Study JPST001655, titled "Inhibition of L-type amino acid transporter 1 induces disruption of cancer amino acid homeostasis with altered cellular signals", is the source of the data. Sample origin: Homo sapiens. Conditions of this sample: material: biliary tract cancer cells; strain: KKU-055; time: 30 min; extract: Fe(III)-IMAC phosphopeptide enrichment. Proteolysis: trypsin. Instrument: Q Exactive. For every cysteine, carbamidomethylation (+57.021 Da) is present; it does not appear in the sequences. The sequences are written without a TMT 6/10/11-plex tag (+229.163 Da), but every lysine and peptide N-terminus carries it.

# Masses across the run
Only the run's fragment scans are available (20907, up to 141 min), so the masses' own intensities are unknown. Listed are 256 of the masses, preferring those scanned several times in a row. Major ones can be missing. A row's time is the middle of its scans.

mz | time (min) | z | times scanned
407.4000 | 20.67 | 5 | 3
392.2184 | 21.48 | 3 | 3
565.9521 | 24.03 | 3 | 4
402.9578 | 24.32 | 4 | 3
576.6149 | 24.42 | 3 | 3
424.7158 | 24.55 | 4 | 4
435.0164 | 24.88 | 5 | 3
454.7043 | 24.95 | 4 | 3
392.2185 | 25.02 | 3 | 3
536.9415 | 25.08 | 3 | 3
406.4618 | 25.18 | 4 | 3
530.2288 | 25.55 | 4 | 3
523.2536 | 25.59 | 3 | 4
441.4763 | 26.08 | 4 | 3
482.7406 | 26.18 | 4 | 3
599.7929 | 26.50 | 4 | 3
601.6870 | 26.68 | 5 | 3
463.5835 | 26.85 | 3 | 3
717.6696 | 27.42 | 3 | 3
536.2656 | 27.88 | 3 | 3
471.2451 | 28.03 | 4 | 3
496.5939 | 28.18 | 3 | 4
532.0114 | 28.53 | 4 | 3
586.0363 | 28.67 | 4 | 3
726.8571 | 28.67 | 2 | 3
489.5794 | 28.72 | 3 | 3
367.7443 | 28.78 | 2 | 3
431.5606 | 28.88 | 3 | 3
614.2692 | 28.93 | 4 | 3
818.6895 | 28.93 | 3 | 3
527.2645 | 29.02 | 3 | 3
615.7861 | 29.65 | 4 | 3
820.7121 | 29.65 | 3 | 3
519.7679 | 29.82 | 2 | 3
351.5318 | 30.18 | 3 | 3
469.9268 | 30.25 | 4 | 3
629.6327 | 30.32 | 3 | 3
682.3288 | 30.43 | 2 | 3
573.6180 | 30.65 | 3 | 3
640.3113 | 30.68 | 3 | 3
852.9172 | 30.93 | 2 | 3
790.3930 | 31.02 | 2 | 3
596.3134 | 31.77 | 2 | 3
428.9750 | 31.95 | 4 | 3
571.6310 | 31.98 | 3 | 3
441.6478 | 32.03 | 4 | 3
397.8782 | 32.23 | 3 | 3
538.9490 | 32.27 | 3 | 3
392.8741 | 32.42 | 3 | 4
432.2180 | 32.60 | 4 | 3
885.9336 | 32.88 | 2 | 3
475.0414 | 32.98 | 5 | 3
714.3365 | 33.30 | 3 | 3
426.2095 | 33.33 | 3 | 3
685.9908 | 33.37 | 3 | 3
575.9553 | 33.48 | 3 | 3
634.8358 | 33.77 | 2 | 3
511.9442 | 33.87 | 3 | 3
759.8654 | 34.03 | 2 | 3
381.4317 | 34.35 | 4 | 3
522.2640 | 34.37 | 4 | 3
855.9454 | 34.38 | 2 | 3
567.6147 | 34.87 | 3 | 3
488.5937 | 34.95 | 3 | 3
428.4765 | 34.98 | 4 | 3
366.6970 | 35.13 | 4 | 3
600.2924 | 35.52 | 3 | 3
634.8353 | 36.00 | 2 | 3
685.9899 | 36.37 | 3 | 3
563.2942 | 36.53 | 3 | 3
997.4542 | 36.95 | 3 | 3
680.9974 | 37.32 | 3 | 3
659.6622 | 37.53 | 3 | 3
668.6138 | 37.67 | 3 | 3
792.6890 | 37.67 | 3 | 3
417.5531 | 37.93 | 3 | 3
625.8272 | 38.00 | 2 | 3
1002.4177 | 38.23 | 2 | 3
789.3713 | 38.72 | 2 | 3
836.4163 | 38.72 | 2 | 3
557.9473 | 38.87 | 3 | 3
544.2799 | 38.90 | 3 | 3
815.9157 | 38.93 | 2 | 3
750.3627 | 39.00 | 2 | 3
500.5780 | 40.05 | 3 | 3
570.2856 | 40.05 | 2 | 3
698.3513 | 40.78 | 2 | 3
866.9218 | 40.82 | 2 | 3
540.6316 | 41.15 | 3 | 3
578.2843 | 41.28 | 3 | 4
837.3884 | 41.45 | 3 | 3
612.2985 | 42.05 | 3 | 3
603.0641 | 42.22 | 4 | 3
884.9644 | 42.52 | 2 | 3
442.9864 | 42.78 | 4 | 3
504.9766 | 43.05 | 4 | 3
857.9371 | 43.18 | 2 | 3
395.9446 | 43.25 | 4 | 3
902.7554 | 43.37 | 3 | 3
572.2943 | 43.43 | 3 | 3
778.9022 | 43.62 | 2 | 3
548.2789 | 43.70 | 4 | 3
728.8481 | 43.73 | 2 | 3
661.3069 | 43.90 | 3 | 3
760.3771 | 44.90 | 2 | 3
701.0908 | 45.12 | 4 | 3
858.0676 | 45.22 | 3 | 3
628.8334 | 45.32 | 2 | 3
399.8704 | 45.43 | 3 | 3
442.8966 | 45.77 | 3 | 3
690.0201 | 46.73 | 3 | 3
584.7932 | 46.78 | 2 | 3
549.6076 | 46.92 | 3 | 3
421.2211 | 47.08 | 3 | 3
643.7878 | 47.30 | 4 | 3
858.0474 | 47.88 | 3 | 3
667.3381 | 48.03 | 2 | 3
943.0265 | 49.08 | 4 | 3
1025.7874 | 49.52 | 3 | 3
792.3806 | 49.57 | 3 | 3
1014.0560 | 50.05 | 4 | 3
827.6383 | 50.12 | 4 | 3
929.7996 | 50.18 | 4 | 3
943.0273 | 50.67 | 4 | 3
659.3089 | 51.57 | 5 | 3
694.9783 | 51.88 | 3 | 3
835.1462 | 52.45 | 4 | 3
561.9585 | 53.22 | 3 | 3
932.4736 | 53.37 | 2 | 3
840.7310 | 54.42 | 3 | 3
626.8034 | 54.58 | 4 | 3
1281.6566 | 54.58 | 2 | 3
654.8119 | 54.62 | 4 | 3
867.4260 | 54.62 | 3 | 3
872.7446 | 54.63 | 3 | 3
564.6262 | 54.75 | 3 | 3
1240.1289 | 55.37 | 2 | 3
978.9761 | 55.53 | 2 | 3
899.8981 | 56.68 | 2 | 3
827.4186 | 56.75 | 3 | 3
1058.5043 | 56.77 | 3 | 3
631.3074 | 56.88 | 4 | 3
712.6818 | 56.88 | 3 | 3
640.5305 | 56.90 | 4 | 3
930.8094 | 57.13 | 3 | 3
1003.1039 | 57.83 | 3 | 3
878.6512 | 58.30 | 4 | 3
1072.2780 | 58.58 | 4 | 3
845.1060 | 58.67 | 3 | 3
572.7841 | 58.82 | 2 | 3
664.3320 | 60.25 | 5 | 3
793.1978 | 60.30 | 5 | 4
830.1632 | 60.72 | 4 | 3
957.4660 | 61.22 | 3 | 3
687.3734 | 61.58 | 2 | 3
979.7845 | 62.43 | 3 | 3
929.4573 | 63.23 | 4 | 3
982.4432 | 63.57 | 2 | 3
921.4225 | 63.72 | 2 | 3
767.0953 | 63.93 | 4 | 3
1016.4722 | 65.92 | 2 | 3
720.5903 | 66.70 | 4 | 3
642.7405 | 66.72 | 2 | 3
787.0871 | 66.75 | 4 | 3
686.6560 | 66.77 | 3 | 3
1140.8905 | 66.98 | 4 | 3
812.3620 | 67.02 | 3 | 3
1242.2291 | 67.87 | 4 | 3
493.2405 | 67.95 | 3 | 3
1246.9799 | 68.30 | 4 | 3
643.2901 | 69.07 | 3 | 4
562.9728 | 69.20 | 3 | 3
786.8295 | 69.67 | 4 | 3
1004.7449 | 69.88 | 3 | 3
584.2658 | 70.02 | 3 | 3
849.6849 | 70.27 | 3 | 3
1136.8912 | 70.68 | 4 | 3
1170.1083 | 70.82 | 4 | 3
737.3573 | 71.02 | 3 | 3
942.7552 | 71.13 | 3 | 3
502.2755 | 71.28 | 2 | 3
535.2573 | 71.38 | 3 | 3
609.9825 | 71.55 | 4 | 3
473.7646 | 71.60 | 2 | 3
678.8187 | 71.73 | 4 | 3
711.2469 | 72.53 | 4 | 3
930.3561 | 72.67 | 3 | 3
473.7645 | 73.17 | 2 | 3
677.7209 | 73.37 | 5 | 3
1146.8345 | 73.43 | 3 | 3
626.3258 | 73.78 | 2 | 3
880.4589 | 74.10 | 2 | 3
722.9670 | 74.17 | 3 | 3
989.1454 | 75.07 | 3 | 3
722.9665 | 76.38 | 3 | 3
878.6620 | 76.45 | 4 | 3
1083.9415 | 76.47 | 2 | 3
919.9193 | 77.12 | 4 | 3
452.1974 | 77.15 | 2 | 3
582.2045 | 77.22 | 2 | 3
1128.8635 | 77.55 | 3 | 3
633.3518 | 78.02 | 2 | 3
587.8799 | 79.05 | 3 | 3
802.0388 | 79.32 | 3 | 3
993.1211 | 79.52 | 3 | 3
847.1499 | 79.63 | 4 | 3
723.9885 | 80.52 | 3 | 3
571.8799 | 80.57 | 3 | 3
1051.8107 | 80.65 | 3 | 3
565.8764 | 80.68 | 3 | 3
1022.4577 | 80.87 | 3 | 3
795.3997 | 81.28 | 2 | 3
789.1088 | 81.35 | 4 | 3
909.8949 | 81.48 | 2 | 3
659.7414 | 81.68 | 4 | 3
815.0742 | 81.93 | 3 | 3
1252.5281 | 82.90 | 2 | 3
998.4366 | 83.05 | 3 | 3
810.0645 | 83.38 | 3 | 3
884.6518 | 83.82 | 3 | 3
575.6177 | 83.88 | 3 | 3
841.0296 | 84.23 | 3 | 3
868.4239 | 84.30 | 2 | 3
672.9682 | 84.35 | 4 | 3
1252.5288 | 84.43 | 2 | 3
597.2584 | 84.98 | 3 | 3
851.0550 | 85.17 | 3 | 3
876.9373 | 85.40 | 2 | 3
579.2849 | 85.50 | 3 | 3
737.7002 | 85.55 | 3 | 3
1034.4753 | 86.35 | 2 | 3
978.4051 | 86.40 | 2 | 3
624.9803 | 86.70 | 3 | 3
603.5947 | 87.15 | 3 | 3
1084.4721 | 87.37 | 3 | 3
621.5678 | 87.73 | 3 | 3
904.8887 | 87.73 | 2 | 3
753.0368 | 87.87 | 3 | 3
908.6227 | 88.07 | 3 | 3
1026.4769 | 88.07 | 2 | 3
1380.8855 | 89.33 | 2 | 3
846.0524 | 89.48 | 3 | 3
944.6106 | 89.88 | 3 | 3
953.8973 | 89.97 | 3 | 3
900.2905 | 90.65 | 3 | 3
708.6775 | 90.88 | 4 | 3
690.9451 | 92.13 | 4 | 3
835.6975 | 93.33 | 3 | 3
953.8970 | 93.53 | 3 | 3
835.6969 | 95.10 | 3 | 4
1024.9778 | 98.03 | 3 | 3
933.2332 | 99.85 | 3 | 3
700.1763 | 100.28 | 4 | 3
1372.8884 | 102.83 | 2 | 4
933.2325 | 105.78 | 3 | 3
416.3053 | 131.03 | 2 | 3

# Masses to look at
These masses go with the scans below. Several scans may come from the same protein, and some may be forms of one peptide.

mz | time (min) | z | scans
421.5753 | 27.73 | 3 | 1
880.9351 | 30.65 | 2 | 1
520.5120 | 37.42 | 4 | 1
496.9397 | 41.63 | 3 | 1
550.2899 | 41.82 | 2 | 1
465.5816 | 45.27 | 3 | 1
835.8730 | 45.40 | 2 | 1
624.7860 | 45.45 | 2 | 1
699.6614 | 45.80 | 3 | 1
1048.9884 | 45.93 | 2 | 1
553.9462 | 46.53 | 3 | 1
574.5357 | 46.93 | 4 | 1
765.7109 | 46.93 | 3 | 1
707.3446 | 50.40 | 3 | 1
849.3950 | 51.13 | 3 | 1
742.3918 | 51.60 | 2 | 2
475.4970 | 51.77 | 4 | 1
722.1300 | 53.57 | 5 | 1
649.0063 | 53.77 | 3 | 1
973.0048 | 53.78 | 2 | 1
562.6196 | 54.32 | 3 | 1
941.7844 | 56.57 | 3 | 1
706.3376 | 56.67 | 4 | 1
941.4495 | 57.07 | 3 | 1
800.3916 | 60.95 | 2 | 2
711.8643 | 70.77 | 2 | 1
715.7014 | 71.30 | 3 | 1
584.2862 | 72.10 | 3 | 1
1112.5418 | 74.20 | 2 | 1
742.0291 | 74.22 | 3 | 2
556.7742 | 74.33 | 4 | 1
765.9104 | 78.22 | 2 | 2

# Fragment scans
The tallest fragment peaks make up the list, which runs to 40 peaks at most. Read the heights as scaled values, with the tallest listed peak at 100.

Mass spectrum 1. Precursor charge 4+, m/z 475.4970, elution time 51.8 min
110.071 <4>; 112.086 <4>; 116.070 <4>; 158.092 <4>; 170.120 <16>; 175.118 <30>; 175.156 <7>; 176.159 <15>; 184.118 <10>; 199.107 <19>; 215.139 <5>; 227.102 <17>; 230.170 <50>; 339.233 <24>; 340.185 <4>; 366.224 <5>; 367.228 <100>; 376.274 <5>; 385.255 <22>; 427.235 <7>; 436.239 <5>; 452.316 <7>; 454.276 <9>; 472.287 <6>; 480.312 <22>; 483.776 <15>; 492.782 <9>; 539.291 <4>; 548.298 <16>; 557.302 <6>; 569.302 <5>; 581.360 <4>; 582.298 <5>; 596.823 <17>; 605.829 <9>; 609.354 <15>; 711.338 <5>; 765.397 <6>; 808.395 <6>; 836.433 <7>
Leading candidate: HIEPELAGRDS(ph)PIR
Certainty: 99%
Peak identities: 110.071 imm. H; 112.086 imm. R-NH3; 158.092 y1-NH3; 175.118 y1; 184.118 b1++; 199.107 internal EP-CO; 227.102 internal EP; 230.170 tag ion; 339.233 a1; 340.185 internal IEP; 367.228 b1; 385.255 y3; 427.235 y8-H3PO4++; 452.316 a2; 454.276 y4-H3PO4; 480.312 b2; 483.776 y9-H3PO4++; 548.298 y10-H3PO4++; 569.302 y5-H3PO4; 581.360 a3; 596.823 y11-H3PO4++; 609.354 b3

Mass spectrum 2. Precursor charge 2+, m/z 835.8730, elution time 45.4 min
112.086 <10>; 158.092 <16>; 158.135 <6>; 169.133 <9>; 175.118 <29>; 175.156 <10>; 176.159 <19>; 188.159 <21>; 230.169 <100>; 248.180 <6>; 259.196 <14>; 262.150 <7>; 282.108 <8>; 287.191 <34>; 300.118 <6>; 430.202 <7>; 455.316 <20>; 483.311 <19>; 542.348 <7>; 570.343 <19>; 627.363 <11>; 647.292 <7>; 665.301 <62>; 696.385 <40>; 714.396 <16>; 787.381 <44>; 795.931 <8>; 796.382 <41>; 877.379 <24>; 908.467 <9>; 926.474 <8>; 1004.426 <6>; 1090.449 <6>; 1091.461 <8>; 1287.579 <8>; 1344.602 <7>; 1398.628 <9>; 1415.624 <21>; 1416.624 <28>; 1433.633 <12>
Leading candidate: GPVSGS(ph)PDSMNASR
Certainty: 95%
Peak identities: 112.086 imm. R-NH3; 158.092 y1-NH3; 175.118 y1; 230.169 tag ion; 259.196 a1; 262.150 y2; 282.108 internal PDS-H2O; 287.191 b1; 300.118 internal PDS; 430.202 y4-NH3; 455.316 a3; 483.311 b3; 542.348 a4; 570.343 b4; 627.363 b5; 647.292 y6-H2O; 665.301 y6; 696.385 b6-H3PO4; 877.379 y8; 908.467 b8-H3PO4; 1090.449 y11-H3PO4; 1091.461 y11-H3PO4 13C

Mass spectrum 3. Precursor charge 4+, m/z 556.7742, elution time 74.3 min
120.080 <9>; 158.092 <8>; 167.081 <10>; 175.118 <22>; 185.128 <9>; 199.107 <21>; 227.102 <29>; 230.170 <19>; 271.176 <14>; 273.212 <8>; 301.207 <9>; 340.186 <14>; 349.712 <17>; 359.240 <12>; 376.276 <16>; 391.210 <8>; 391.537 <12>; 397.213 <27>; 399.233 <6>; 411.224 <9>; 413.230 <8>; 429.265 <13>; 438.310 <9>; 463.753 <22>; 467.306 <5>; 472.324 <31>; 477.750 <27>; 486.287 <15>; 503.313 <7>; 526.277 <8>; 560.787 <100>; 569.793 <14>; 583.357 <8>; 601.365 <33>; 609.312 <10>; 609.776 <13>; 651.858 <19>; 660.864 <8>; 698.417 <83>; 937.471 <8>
Leading candidate: AAGGNS(ph)REPS(ph)PLPELALR
Certainty: 99%
Peak identities: 158.092 y1-NH3; 175.118 y1; 185.128 internal LA; 199.107 internal EP-CO; 227.102 internal EP; 230.170 tag ion; 271.176 y2-NH3; 273.212 a1; 301.207 b1; 340.186 internal LPE; 349.712 y6++; 359.240 y3; 411.224 internal PELA; 413.230 b7-H3PO4++; 429.265 b3; 472.324 y4; 477.750 b8-H3PO4++; 486.287 b4; 526.277 b9-H3PO4++; 583.357 y5-H2O; 601.365 y5; 609.776 b10-H3PO4++; 698.417 y6

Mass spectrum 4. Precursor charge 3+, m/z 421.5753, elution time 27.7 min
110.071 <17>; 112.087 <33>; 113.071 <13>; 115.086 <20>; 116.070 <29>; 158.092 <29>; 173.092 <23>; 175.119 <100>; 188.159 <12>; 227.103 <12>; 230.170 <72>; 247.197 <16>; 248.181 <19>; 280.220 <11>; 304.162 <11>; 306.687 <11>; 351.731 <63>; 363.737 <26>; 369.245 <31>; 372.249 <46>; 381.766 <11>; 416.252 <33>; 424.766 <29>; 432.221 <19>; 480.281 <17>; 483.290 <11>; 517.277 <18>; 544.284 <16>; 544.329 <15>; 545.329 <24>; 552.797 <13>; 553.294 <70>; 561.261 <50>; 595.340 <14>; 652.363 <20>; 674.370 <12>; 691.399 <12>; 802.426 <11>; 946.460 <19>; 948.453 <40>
Leading candidate: KDEAGER
Certainty: 95%
Peak identities: 112.087 imm. R-NH3; 158.092 y1-NH3; 175.119 y1; 230.170 tag ion; 304.162 y2; 351.731 b2++; 416.252 b3++; 432.221 y4; 480.281 b5++; 561.261 y5

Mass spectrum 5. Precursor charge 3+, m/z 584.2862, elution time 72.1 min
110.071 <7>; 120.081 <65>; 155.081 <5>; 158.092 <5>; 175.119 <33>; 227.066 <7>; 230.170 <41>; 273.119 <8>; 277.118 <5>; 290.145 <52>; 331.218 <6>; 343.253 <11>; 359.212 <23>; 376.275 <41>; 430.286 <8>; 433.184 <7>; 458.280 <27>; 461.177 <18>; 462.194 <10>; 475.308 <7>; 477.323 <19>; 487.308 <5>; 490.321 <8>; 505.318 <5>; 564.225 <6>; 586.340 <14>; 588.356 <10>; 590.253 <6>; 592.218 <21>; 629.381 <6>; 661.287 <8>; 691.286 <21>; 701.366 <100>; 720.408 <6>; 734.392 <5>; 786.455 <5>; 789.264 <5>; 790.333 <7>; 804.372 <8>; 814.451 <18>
Leading candidate: EVQDLFEAQGN(deam)DR
Certainty: 99%
Peak identities: 120.081 imm. F; 158.092 y1-NH3; 175.119 y1; 230.170 tag ion; 273.119 y2-NH3; 277.118 internal FE; 290.145 y2; 331.218 a1; 359.212 b1; 430.286 a2; 458.280 b2; 462.194 y4; 586.340 b3; 590.253 y5; 661.287 y6; 701.366 b4; 786.455 a5; 790.333 y7; 814.451 b5

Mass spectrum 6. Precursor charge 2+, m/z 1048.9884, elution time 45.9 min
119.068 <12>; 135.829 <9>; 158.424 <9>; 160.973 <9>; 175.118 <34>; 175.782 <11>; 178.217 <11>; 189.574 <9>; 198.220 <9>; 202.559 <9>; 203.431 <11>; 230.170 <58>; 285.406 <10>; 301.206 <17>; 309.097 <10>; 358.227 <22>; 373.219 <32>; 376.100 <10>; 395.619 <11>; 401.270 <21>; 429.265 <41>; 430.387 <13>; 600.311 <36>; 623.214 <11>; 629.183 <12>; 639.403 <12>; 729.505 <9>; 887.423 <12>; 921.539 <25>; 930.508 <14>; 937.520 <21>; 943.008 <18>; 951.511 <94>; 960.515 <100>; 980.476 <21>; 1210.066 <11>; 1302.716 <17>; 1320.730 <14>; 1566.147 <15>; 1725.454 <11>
Leading candidate: AGAPLGRS(ph)PAPDSAS(ph)PTR
Certainty: 70%
Next best: AGAPLGRS(ph)PAPDS(ph)ASPTR 15%
Peak identities under the best match: 175.118 y1; 230.170 tag ion; 301.206 b1; 358.227 b2; 373.219 y3; 401.270 a3; 429.265 b3; 600.311 y6-H3PO4; 639.403 b5; 921.539 b8-H3PO4; 980.476 y10-H3PO4

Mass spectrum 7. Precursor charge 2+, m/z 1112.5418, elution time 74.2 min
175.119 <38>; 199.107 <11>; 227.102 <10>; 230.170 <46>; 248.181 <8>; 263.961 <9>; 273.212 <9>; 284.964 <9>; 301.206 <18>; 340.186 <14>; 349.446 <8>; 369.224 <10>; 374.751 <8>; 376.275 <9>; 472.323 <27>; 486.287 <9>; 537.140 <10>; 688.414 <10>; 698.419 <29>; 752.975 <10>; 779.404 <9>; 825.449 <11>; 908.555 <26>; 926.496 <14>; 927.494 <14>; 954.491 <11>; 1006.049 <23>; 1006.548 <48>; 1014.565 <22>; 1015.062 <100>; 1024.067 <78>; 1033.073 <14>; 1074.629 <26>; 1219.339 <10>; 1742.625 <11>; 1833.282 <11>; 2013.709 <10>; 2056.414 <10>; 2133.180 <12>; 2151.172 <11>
Same neutral mass as scan 3, at another charge and at about the same time. Shared peaks include scan 3's b1, b4, y1, y4 and y6.
Leading candidate: AAGGNS(ph)REPS(ph)PLPELALR
Certainty: 90%
Peak identities: 175.119 y1; 230.170 tag ion; 273.212 a1; 301.206 b1; 340.186 internal LPE; 472.323 y4; 486.287 b4; 698.419 y6; 825.449 b7-H3PO4; 908.555 y8; 954.491 b8-H3PO4; 1074.629 y10-H3PO4

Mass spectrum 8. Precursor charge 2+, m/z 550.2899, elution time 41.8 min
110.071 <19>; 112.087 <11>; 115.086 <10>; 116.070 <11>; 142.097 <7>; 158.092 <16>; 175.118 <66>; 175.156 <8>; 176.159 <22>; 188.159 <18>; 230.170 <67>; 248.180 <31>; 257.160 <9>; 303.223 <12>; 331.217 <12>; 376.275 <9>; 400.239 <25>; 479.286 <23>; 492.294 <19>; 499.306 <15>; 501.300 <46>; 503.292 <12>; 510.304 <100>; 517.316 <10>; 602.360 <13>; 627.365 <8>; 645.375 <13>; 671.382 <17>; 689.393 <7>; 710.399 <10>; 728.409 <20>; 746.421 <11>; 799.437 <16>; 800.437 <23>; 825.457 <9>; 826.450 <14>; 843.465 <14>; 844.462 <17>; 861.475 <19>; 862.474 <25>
Leading candidate: TS(ph)VAGTVR
Certainty: 95%
Peak identities: 112.087 imm. R-NH3; 158.092 y1-NH3; 175.118 y1; 230.170 tag ion; 257.160 y2-NH3; 303.223 a1; 331.217 b1; 400.239 b2-H3PO4; 499.306 b3-H3PO4; 501.300 parent-H3PO4++; 503.292 y5; 602.360 y6; 627.365 b5-H3PO4; 671.382 y7-H3PO4; 728.409 b6-H3PO4

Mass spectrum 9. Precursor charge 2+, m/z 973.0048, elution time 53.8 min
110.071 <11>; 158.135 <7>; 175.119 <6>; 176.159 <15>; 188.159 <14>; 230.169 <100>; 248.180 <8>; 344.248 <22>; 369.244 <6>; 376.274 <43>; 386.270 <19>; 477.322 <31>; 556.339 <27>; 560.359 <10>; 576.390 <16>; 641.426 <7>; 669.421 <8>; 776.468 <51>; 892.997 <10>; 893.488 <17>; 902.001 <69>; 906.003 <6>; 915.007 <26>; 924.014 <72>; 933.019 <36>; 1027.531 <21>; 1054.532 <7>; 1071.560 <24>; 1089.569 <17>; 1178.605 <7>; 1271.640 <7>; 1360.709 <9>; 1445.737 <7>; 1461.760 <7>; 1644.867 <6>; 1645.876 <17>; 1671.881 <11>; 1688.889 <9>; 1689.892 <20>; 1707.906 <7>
Leading candidate: RTS(ph)LSAEDAEVTK
Certainty: 80%
Next best: RT(ph)SLSAEDAEVTK 15%
Peak identities under the best match: 230.169 tag ion; 376.274 y1; 386.270 b1; 477.322 y2; 556.339 b3-H3PO4; 576.390 y3; 669.421 b4-H3PO4; 776.468 y5; 924.014 parent-H3PO4++; 1071.560 b8-H3PO4; 1178.605 y9; 1271.640 b10-H3PO4; 1360.709 y11-H3PO4; 1461.760 y12-H3PO4

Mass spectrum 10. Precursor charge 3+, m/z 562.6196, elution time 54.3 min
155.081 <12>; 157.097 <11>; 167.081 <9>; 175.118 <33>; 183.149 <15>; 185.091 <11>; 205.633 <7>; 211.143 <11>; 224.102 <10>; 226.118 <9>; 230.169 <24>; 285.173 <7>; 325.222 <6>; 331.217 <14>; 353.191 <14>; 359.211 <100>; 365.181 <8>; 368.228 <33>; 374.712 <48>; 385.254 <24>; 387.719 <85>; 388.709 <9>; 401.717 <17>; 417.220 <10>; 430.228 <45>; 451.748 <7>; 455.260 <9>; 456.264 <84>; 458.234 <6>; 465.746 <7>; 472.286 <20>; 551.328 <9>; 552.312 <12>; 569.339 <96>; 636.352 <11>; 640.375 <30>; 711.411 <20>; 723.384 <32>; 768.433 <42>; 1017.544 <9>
Leading candidate: EPPTS(ph)PGAAPSPLR
Certainty: 70%
Next best: EPPT(ph)SPGAAPSPLR 25%
Peak identities under the best match: 155.081 internal PG; 157.097 internal PS-CO; 167.081 internal PS-H2O; 175.118 y1; 183.149 internal PL-CO; 185.091 internal PS; 211.143 internal PL; 226.118 internal PGA; 230.169 tag ion; 285.173 y5++; 331.217 a1; 359.211 b1; 368.228 y3-NH3; 385.254 y3; 455.260 y4-NH3; 456.264 b2; 472.286 y4; 551.328 y5-H2O; 552.312 y5-NH3; 569.339 y5; 636.352 b4-H2O; 640.375 y6; 711.411 y7; 723.384 b5-H3PO4; 768.433 y8

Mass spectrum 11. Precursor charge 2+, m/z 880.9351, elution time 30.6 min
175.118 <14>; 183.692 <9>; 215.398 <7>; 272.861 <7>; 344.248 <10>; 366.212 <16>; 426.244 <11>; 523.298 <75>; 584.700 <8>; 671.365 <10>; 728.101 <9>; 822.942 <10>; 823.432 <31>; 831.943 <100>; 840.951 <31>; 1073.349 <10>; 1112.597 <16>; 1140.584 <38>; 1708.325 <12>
Leading candidate: not identified

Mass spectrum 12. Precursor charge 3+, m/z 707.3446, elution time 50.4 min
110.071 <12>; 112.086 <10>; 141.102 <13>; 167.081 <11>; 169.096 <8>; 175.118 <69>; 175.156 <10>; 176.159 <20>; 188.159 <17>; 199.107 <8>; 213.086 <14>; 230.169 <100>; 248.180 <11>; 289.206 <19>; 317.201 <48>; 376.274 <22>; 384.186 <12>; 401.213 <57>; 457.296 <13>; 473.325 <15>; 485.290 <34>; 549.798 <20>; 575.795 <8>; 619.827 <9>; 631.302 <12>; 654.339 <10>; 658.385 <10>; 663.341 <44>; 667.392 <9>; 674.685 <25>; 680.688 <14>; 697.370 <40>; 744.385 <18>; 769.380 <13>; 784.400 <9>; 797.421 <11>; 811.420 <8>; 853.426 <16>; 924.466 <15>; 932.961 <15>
Leading candidate: SPAPDSAS(ph)PTRLTEPER
Certainty: 99%
Peak identities: 112.086 imm. R-NH3; 141.102 internal PA-CO; 169.096 internal PA; 175.118 y1; 199.107 internal PT; 213.086 internal PD; 230.169 tag ion; 289.206 a1; 317.201 b1; 384.186 y3-NH3; 401.213 y3; 457.296 a3; 485.290 b3; 549.798 y9++; 619.827 y11-H3PO4++; 631.302 y5; 663.341 y12-H3PO4++; 674.685 parent-H3PO4+++; 697.370 b5; 744.385 y6; 769.380 y14-H3PO4++; 784.400 b6; 811.420 b14-H3PO4++; 853.426 y16-H3PO4++; 924.466 b8-H3PO4

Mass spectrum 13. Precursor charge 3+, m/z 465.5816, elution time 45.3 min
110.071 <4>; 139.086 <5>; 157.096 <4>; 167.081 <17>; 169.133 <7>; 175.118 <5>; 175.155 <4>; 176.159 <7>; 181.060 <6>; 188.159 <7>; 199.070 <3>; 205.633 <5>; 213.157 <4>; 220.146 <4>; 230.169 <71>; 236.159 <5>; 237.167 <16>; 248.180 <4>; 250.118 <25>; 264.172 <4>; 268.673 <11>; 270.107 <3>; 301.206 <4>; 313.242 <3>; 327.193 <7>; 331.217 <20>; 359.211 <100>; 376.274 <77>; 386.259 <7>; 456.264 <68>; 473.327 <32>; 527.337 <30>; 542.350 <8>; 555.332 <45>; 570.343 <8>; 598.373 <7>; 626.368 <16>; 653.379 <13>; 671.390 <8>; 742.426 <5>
Leading candidate: EPVAES(ph)PK
Certainty: 99%
Peak identities: 230.169 tag ion; 237.167 y2++; 331.217 a1; 359.211 b1; 376.274 y1; 456.264 b2; 473.327 y2; 527.337 a3; 542.350 y3-H3PO4; 555.332 b3; 598.373 a4; 626.368 b4; 671.390 y4-H3PO4; 742.426 y5-H3PO4

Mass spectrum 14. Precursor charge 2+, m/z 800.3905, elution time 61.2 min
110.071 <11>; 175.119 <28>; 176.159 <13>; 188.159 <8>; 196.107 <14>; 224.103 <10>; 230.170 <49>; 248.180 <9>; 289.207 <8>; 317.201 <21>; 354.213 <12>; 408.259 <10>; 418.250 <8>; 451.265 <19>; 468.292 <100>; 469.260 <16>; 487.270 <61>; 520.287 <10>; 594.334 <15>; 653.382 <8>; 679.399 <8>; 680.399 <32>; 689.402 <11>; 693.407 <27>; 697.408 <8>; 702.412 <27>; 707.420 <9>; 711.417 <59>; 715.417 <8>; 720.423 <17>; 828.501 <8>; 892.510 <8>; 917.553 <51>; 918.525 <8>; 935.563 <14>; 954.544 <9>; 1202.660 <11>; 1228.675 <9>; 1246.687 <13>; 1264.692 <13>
Leading candidate: STS(ph)PIIGS(ph)PPVR
Certainty: 99%
Peak identities: 175.119 y1; 230.170 tag ion; 289.207 a1; 317.201 b1; 354.213 y3-NH3; 418.250 b2; 451.265 y4-NH3; 468.292 y4; 487.270 b3-H3PO4; 594.334 y6-H3PO4; 697.408 b5-H3PO4; 707.420 y7-H3PO4; 917.553 y9-H3PO4

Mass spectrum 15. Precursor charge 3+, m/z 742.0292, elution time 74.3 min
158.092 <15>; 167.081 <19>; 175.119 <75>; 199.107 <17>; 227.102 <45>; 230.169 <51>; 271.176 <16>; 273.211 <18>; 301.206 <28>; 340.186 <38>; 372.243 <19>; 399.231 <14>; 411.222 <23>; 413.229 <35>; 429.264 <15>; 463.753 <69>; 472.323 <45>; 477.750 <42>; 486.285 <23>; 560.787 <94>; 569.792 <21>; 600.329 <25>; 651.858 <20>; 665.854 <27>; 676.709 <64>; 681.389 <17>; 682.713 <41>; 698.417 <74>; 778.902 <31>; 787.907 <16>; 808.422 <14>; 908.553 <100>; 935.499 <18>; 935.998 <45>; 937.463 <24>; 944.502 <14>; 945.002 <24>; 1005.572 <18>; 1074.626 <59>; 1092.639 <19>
Same neutral mass as scan 3, at another charge and at about the same time. Shared peaks include that scan's b1, b3, b4, y1, y4 and y6.
Leading candidate: AAGGNS(ph)REPS(ph)PLPELALR
Certainty: 99%
Peak identities: 158.092 y1-NH3; 175.119 y1; 199.107 internal EP-CO; 227.102 internal EP; 230.169 tag ion; 271.176 y2-NH3; 273.211 a1; 301.206 b1; 340.186 internal LPE; 372.243 b2; 411.222 internal PELA; 413.229 b7-H3PO4++; 429.264 b3; 472.323 y4; 477.750 b8-H3PO4++; 486.285 b4; 600.329 b5; 681.389 y6-NH3; 698.417 y6; 908.553 y8; 1074.626 y10-H3PO4

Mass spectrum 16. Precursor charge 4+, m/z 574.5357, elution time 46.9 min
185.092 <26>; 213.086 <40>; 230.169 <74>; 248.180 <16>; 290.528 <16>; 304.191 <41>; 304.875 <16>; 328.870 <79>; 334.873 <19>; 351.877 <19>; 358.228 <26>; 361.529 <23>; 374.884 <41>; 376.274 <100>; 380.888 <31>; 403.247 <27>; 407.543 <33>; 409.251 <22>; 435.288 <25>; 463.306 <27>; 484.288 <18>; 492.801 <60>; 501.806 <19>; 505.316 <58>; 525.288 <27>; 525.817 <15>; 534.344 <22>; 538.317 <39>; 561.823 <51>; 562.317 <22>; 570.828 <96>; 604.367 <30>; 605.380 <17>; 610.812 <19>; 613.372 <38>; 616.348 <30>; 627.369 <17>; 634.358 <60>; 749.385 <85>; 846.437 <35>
Leading candidate: RKGS(ph)DSS(ph)IPDEEK
Certainty: 55%
Next best: RKGS(ph)DS(ph)SIPDEEK 40%
Peak identities under the best match: 230.169 tag ion; 361.529 b5+++; 376.274 y1; 435.288 b4-H3PO4++; 492.801 b5-H3PO4++; 505.316 y2; 616.348 y3-H2O; 634.358 y3; 749.385 y4; 846.437 y5

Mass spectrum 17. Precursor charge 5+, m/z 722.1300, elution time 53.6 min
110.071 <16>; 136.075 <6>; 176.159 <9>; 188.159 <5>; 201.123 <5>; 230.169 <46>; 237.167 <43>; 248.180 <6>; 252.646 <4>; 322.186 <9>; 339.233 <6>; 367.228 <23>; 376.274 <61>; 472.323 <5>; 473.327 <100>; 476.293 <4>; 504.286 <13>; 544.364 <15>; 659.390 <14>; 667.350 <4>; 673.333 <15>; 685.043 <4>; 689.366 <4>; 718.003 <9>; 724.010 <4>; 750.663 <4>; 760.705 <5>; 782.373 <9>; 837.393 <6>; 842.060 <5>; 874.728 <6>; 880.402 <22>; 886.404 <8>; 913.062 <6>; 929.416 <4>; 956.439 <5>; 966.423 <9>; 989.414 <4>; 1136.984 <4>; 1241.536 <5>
Leading candidate: unassigned

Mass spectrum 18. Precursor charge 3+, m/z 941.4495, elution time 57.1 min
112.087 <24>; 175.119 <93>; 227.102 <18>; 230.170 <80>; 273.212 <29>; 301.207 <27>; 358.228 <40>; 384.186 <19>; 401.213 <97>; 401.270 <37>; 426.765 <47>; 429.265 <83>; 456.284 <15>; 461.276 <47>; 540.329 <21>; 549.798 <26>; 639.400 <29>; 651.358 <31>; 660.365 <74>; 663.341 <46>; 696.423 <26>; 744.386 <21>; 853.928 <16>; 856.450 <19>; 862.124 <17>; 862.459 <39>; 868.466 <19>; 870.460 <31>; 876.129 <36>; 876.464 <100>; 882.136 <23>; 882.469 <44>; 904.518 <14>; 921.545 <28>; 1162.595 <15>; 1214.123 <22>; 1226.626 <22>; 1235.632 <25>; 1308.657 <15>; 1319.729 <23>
Compared with scan 12, the neutral mass is about 702.31 Da heavier. The peaks in common include scan 12's y1, y3, y6 and y9++.
Leading candidate: AGAPLGRS(ph)PAPDSAS(ph)PTRLTEPER
Certainty: 80%
Next best: AGAPLGRS(ph)PAPDS(ph)ASPTRLTEPER 10%
Peak identities under the best match: 112.087 imm. R-NH3; 175.119 y1; 227.102 internal EP; 230.170 tag ion; 273.212 a1; 301.207 b1; 358.228 b2; 384.186 y3-NH3; 401.213 y3; 401.270 a3; 426.765 b7++; 429.265 b3; 461.276 b8-H3PO4++; 549.798 y9++; 639.400 b5; 651.358 b12-H3PO4++; 663.341 y12-H3PO4++; 696.423 b6; 744.386 y6; 882.469 y7-H2O; 921.545 b8-H3PO4

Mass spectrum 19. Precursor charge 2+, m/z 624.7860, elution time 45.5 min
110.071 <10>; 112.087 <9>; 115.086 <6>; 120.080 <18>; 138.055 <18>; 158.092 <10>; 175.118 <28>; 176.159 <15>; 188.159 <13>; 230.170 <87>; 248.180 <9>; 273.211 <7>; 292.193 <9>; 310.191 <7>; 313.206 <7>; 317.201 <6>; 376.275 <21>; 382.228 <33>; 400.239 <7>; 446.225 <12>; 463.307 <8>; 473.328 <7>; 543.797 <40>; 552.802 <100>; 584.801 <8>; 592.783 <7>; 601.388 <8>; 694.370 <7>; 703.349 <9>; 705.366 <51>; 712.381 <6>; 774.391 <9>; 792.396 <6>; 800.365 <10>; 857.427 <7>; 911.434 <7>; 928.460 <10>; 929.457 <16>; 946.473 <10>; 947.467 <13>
Leading candidate: M(ox)S(ph)PSQFAR
Certainty: 90%
Peak identities: 112.087 imm. R-NH3; 120.080 imm. F; 158.092 y1-NH3; 175.118 y1; 230.170 tag ion; 446.225 b2-H3PO4; 592.783 parent-CH4SO++; 705.366 y6; 774.391 y7-H3PO4

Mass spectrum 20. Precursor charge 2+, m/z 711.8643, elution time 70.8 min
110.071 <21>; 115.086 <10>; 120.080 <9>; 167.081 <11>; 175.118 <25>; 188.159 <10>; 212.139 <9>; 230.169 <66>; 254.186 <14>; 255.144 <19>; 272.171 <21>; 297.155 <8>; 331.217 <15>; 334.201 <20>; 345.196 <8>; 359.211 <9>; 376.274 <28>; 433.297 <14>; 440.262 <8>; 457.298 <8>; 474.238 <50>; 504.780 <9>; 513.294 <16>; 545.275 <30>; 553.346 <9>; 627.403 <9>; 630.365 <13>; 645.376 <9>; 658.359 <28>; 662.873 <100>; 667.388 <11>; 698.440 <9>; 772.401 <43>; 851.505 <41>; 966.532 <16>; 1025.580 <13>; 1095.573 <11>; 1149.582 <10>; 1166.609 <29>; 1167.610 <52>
Leading candidate: EDALNLS(ph)VPR
Certainty: 99%
Peak identities: 175.118 y1; 230.169 tag ion; 255.144 y2-NH3; 272.171 y2; 331.217 a1; 359.211 b1; 440.262 y4-H3PO4; 474.238 b2; 545.275 b3; 553.346 y5-H3PO4; 630.365 a4; 658.359 b4; 662.873 parent-H3PO4++; 667.388 y6-H3PO4; 772.401 b5; 851.505 y8-H3PO4; 966.532 y9-H3PO4

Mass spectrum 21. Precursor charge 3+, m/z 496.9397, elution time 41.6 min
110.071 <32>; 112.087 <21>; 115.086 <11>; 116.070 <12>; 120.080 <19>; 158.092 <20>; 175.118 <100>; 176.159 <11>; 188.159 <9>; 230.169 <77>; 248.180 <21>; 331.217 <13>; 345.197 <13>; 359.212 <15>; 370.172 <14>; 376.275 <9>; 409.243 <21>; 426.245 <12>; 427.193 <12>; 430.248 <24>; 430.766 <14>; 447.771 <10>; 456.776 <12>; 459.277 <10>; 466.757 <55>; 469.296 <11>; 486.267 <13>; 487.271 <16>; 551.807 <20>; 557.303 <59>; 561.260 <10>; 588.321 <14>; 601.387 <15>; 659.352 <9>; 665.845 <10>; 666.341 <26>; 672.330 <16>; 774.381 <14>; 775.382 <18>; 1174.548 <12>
Leading candidate: DKDDLGPDR
Certainty: 99%
Peak identities: 112.087 imm. R-NH3; 158.092 y1-NH3; 175.118 y1; 230.169 tag ion; 345.197 b1; 370.172 y3-NH3; 409.243 b3++; 427.193 y4-NH3; 466.757 b4++; 551.807 b6++; 557.303 y5; 588.321 internal KDD; 672.330 y6

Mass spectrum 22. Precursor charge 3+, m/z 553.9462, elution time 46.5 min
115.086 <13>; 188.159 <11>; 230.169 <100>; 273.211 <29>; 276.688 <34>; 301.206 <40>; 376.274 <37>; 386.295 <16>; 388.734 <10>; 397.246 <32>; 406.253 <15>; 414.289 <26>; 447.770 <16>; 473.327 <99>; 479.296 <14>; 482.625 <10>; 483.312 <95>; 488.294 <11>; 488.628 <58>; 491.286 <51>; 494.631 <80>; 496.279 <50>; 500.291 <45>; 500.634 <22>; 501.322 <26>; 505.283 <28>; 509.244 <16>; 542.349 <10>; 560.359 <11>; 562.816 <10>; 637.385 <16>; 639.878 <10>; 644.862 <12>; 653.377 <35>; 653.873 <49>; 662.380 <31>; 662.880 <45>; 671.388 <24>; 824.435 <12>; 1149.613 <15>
Leading candidate: ALS(ph)PGRES(ph)PK
Certainty: 99%
Peak identities: 230.169 tag ion; 273.211 a1; 301.206 b1; 376.274 y1; 386.295 a2; 397.246 b6-H3PO4++; 414.289 b2; 473.327 y2; 483.312 b3-H3PO4; 491.286 y7-H3PO4++; 542.349 y3-H3PO4; 637.385 b5-H3PO4; 671.388 y4-H3PO4

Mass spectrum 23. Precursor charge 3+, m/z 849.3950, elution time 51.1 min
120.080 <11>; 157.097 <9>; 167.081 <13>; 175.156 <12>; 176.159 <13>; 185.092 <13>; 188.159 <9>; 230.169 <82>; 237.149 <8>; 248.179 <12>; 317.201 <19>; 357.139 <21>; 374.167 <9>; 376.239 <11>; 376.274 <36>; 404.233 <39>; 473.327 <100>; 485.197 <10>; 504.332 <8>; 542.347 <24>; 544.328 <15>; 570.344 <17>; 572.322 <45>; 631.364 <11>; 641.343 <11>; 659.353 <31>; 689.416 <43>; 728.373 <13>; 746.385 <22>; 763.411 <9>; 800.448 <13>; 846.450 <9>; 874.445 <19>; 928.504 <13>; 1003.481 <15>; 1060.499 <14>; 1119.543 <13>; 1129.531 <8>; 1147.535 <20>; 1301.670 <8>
Leading candidate: SSPASSQEGSPSGDQQFS(ph)PK
Certainty: 99%
Peak identities: 120.080 imm. F; 157.097 internal SP-CO; 167.081 internal SP-H2O; 185.092 internal SP; 230.169 tag ion; 317.201 b1; 357.139 internal PSGD; 374.167 internal ASSQ; 376.239 a2; 376.274 y1; 404.233 b2; 473.327 y2; 485.197 internal PSGDQ; 542.347 y3-H3PO4; 544.328 a4; 572.322 b4; 641.343 b5-H2O; 659.353 b5; 689.416 y4-H3PO4; 728.373 b6-H2O; 746.385 b6; 846.450 a7; 874.445 b7; 1003.481 b8; 1060.499 b9; 1119.543 a10; 1129.531 b10-H2O; 1147.535 b10; 1301.670 y10-H3PO4

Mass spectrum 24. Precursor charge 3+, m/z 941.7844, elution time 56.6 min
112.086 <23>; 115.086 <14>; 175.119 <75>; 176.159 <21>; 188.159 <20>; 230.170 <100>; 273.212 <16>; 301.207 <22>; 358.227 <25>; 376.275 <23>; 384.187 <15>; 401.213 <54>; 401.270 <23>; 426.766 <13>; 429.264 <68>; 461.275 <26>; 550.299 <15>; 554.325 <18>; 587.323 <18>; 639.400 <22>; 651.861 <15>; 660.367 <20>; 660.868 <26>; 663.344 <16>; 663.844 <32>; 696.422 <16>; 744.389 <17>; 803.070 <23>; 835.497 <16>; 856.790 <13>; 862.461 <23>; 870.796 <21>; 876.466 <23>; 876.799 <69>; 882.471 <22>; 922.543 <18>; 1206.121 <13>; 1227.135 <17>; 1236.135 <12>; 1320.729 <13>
Leading candidate: AGAPLGRS(ph)PAPDSAS(ph)PTRLTEPER selected as M+1
Certainty: 40%
Next best: AGAPLGRS(ph)PAPDS(ph)ASPTRLTEPER selected as M+1 10%; AGAPLGRSPAPDS(ph)AS(ph)PTRLTEPER selected as M+1 10%; AGAPLGRS(ph)PAPDSASPT(ph)RLTEPER selected as M+1 10%
Peak identities under the best match: 112.086 imm. R-NH3; 175.119 y1; 230.170 tag ion; 273.212 a1; 301.207 b1; 358.227 b2; 384.187 y3-NH3; 401.213 y3; 401.270 a3; 426.766 b7++; 429.264 b3; 461.275 b8-H3PO4++; 639.400 b5; 663.344 y12-H3PO4++; 663.844 y12-H3PO4++ 13C; 696.422 b6; 744.389 y6; 835.497 b7-NH3; 882.471 y7-H2O

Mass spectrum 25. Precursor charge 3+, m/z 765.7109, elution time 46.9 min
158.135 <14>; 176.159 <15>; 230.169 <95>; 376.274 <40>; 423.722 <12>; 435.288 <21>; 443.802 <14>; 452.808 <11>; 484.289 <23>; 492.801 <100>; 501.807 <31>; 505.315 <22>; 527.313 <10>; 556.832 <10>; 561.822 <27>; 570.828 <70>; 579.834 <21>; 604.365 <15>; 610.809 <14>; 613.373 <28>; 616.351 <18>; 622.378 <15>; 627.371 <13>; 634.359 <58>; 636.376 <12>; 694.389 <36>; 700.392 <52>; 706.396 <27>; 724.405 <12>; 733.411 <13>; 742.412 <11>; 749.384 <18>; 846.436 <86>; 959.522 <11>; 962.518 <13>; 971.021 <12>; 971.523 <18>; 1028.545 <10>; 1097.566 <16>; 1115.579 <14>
Leading candidate: RKGS(ph)DSS(ph)IPDEEK
Certainty: 75%
Next best: RKGS(ph)DS(ph)SIPDEEK 20%
Peak identities under the best match: 230.169 tag ion; 376.274 y1; 423.722 y5++; 435.288 b4-H3PO4++; 492.801 b5-H3PO4++; 505.315 y2; 616.351 y3-H2O; 634.359 y3; 749.384 y4; 846.436 y5; 959.522 y6; 1028.545 y7-H3PO4; 1115.579 y8-H3PO4

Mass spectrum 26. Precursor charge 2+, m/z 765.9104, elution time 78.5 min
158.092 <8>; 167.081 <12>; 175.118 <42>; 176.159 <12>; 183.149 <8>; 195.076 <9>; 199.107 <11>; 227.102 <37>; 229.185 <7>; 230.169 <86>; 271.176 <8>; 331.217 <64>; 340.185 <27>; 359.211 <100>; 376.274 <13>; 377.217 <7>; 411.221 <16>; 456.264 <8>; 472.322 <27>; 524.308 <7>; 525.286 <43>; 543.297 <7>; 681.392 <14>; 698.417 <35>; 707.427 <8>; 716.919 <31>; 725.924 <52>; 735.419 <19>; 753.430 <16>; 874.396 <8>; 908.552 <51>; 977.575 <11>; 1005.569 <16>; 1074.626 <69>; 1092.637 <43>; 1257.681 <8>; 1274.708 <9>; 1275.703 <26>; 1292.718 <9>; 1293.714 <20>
Relative to scan 15, this peptide measures about 693.26 Da lighter. The peaks in common include scan 15's y1, y4, y6 and y8.
Leading candidate: EPS(ph)PLPELALR
Certainty: 99%
Peak identities: 158.092 y1-NH3; 175.118 y1; 199.107 internal PE-CO; 227.102 internal PE; 230.169 tag ion; 271.176 y2-NH3; 331.217 a1; 340.185 internal LPE; 359.211 b1; 411.221 internal PELA; 456.264 b2; 472.322 y4; 524.308 internal PELAL; 525.286 b3-H3PO4; 681.392 y6-NH3; 698.417 y6; 716.919 parent-H3PO4++; 735.419 b5-H3PO4; 908.552 y8; 977.575 y9-H3PO4; 1074.626 y10-H3PO4

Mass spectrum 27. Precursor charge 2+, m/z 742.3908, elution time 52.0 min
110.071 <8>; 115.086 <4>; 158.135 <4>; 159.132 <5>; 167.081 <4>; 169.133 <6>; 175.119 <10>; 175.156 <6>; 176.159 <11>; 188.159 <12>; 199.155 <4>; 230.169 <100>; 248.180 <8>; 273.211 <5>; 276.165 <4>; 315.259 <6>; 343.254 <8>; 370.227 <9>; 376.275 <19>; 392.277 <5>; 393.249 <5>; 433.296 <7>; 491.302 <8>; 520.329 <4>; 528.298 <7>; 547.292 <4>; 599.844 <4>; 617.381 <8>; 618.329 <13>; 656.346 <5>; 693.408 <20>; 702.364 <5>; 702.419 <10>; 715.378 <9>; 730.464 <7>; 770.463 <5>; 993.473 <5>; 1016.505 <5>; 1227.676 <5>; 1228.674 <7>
Leading candidate: EEINYDDK
Certainty: 45%
Peak identities: 230.169 tag ion; 376.275 y1; 491.302 y2; 715.378 b4; 993.473 b6

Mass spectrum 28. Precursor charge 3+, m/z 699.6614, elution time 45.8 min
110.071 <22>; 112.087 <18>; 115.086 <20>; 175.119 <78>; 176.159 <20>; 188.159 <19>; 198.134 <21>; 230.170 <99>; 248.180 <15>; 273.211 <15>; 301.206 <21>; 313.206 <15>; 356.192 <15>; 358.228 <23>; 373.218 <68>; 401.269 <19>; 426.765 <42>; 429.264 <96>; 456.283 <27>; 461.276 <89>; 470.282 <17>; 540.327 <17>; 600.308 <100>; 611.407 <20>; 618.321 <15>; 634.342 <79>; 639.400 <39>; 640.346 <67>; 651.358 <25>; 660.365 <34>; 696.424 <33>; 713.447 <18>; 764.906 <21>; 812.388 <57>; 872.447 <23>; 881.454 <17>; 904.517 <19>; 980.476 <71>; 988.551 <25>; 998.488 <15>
Leading candidate: AGAPLGRS(ph)PAPDSAS(ph)PTR
Certainty: 85%
Next best: AGAPLGRS(ph)PAPDS(ph)ASPTR 15%
Peak identities under the best match: 112.087 imm. R-NH3; 175.119 y1; 230.170 tag ion; 273.211 a1; 301.206 b1; 356.192 y3-NH3; 358.228 b2; 373.218 y3; 401.269 a3; 426.765 b7++; 429.264 b3; 461.276 b8-H3PO4++; 600.308 y6-H3PO4; 611.407 a5; 639.400 b5; 651.358 b12-H3PO4++; 696.424 b6; 812.388 y8-H3PO4; 980.476 y10-H3PO4

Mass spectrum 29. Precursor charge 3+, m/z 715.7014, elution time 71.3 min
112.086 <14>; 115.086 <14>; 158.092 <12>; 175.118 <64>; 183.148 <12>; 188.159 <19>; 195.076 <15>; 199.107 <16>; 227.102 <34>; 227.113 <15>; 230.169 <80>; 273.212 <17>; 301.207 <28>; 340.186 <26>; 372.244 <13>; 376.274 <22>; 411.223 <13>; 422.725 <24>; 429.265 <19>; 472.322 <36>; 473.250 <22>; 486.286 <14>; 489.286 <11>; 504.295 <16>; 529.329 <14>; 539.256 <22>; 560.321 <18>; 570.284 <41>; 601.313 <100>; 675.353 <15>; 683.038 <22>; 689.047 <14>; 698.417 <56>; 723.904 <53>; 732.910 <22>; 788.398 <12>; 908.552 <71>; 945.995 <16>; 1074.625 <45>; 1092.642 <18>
Compared with scan 15, the neutral mass is about 78.98 Da lighter. The peaks in common include scan 15's b1, b2, b3, b4, y1, y4, y6 and y8.
Leading candidate: AAGGN(deam)S(ph)REPSPLPELALR
Certainty: 90%
Peak identities: 112.086 imm. R-NH3; 158.092 y1-NH3; 175.118 y1; 199.107 internal EP-CO; 227.102 internal EP; 230.169 tag ion; 273.212 a1; 301.207 b1; 340.186 internal LPE; 372.244 b2; 411.223 internal PELA; 429.265 b3; 472.322 y4; 486.286 b4; 489.286 y9-H2O++; 570.284 b10-H3PO4++; 601.313 b5; 675.353 b12-H3PO4++; 683.038 parent-H3PO4+++; 698.417 y6; 723.904 y13-H3PO4++; 788.398 b14-H3PO4++; 908.552 y8; 1074.625 y10-H2O; 1092.642 y10

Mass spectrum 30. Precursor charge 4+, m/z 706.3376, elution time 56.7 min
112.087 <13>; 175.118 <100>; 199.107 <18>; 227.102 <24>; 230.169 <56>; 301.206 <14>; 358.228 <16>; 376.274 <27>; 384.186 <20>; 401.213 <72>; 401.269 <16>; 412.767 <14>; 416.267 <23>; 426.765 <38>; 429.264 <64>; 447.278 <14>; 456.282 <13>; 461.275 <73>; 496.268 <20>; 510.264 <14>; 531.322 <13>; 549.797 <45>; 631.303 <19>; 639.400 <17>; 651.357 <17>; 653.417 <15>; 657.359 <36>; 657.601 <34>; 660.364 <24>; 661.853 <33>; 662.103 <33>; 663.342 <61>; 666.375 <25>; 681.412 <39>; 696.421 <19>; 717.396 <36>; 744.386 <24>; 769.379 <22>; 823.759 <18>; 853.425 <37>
Against scan 12, this peptide measures about 702.31 Da heavier. Shared peaks include scan 12's y1, y3, y5, y6 and y9++.
Leading candidate: AGAPLGRS(ph)PAPDSAS(ph)PTRLTEPER
Certainty: 90%
Next best: AGAPLGRS(ph)PAPDS(ph)ASPTRLTEPER 5%
Peak identities under the best match: 112.087 imm. R-NH3; 175.118 y1; 199.107 internal PT; 227.102 internal EP; 230.169 tag ion; 301.206 b1; 358.228 b2; 384.186 y3-NH3; 401.213 y3; 401.269 a3; 426.765 b7++; 429.264 b3; 461.275 b8-H3PO4++; 510.264 b8++; 549.797 y9++; 631.303 y5; 639.400 b5; 651.357 b12-H3PO4++; 663.342 y12-H3PO4++; 696.421 b6; 744.386 y6; 769.379 y14-H3PO4++; 853.425 y16-H3PO4++

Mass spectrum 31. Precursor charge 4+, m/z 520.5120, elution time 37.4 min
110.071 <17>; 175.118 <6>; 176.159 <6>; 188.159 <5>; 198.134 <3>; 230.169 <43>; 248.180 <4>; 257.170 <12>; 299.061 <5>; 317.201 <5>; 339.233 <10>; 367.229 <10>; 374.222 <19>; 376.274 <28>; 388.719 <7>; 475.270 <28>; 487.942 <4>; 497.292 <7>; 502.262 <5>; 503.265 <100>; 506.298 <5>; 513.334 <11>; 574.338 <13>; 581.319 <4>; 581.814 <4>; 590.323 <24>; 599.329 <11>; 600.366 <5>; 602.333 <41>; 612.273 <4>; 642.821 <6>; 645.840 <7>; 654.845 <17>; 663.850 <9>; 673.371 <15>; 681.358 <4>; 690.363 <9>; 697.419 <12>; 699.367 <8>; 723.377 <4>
Leading candidate: SGEVAEGEARS(ph)PSHK
Certainty: 99%
Peak identities: 110.071 imm. H; 230.169 tag ion; 257.170 y2++; 317.201 b1; 374.222 b2; 376.274 y1; 475.270 a3; 497.292 y7-H3PO4++; 503.265 b3; 513.334 y2; 574.338 a4; 590.323 y9-H3PO4++; 600.366 y3; 602.333 b4; 642.821 b11-H3PO4++; 654.845 y10-H3PO4++; 673.371 b5; 690.363 y11-H3PO4++; 697.419 y4

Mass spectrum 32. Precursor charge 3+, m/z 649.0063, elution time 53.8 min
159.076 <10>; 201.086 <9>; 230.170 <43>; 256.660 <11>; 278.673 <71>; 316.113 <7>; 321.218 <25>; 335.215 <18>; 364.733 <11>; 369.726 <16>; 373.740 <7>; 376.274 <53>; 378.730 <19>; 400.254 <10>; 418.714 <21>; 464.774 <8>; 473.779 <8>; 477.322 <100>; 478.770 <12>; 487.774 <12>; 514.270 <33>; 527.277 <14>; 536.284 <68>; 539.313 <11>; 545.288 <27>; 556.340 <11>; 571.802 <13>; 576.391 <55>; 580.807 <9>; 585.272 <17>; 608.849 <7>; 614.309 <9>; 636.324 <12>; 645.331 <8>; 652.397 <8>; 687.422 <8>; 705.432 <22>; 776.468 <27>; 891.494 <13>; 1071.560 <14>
Leading candidate: RTS(ph)LSAEDAEVTK
Certainty: 80%
Next best: RT(ph)SLSAEDAEVTK 15%
Peak identities under the best match: 159.076 internal SA; 201.086 internal AE; 230.170 tag ion; 278.673 b3-H3PO4++; 316.113 internal AED; 335.215 b4-H3PO4++; 376.274 y1; 378.730 b5-H3PO4++; 418.714 b5-H2O++; 477.322 y2; 478.770 b7-H3PO4++; 536.284 b8-H3PO4++; 556.340 b3-H3PO4; 571.802 b9-H3PO4++; 576.391 y3; 580.807 y9-H2O++; 585.272 b8++; 636.324 b10-H3PO4++; 687.422 y4-H2O; 705.432 y4; 776.468 y5; 891.494 y6; 1071.560 b8-H3PO4

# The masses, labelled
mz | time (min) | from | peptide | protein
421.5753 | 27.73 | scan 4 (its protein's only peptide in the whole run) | KDEAGER | PMFBP1 (rests on one peptide)
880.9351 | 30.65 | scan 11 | not assigned | -
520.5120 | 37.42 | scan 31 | SGEVAEGEARS(ph)PSHK | CBX4
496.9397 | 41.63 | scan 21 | DKDDLGPDR | GAPVD1
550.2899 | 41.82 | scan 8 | TS(ph)VAGTVR | SIRT1
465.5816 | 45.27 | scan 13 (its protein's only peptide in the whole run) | EPVAES(ph)PK | LENG8 (rests on one peptide)
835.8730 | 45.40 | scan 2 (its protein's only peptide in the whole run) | GPVSGS(ph)PDSMNASR | IKBKB (rests on one peptide)
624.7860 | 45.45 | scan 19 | M(ox)S(ph)PSQFAR | PATL1
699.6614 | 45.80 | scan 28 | AGAPLGRS(ph)PAPDSAS(ph)PTR (site uncertain) | TBX2
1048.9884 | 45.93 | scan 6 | AGAPLGRS(ph)PAPDSAS(ph)PTR (site uncertain) | TBX2
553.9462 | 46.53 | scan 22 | ALS(ph)PGRES(ph)PK | TBX2
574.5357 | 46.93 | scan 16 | RKGS(ph)DSS(ph)IPDEEK (site uncertain) | JMJD1C
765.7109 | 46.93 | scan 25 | RKGS(ph)DSS(ph)IPDEEK (site uncertain) | JMJD1C
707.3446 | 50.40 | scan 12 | SPAPDSAS(ph)PTRLTEPER | TBX2
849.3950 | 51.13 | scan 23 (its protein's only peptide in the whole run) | SSPASSQEGSPSGDQQFS(ph)PK | PAXIP1 (rests on one peptide)
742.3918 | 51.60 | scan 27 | EEINYDDK (only a guess) | JMJD1C, if the peptide is right
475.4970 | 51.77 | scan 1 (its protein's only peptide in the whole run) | HIEPELAGRDS(ph)PIR | CCZ1 (rests on one peptide)
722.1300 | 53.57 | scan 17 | not assigned | -
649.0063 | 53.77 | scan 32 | RTS(ph)LSAEDAEVTK (site uncertain) | CHD7
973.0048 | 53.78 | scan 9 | RTS(ph)LSAEDAEVTK (site uncertain) | CHD7
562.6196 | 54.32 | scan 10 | EPPTS(ph)PGAAPSPLR (site uncertain) | TBX2
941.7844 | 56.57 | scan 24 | AGAPLGRS(ph)PAPDSAS(ph)PTRLTEPER selected as M+1 (only a guess) | TBX2, if the peptide is right
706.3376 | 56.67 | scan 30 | AGAPLGRS(ph)PAPDSAS(ph)PTRLTEPER (site uncertain) | TBX2
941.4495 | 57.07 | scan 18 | AGAPLGRS(ph)PAPDSAS(ph)PTRLTEPER (site uncertain) | TBX2
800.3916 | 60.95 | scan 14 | STS(ph)PIIGS(ph)PPVR | PATL1
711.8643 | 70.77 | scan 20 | EDALNLS(ph)VPR | CHD7
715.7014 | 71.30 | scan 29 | AAGGN(deam)S(ph)REPSPLPELALR | TBX2
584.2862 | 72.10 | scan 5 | EVQDLFEAQGN(deam)DR | UNC45A
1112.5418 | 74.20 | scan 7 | AAGGNS(ph)REPS(ph)PLPELALR | TBX2
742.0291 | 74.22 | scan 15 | AAGGNS(ph)REPS(ph)PLPELALR | TBX2
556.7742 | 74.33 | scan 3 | AAGGNS(ph)REPS(ph)PLPELALR | TBX2
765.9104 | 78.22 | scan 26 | EPS(ph)PLPELALR | TBX2

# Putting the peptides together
- Scans 3, 6, 7, 10, 12, 15, 18, 22, 26, 28, 29 and 30: 7 peptides of T-box transcription factor TBX2 (TBX2, Q13207). These scans cover residues 332-345, 372-395, 648-665 and 703-712 of its 712 residues. Scan 24 may belong here too.
- Scans 9, 20 and 32: 2 peptides of Chromodomain-helicase-DNA-binding protein 7 (CHD7, Q9P2D1). These scans cover residues 2389-2398 and 2531-2543 of its 2997 residues.
- Scans 14 and 19: 2 peptides of Protein PAT1 homolog 1 (PATL1, Q86TB9). These scans cover residues 177-188 and 277-284 of its 770 residues.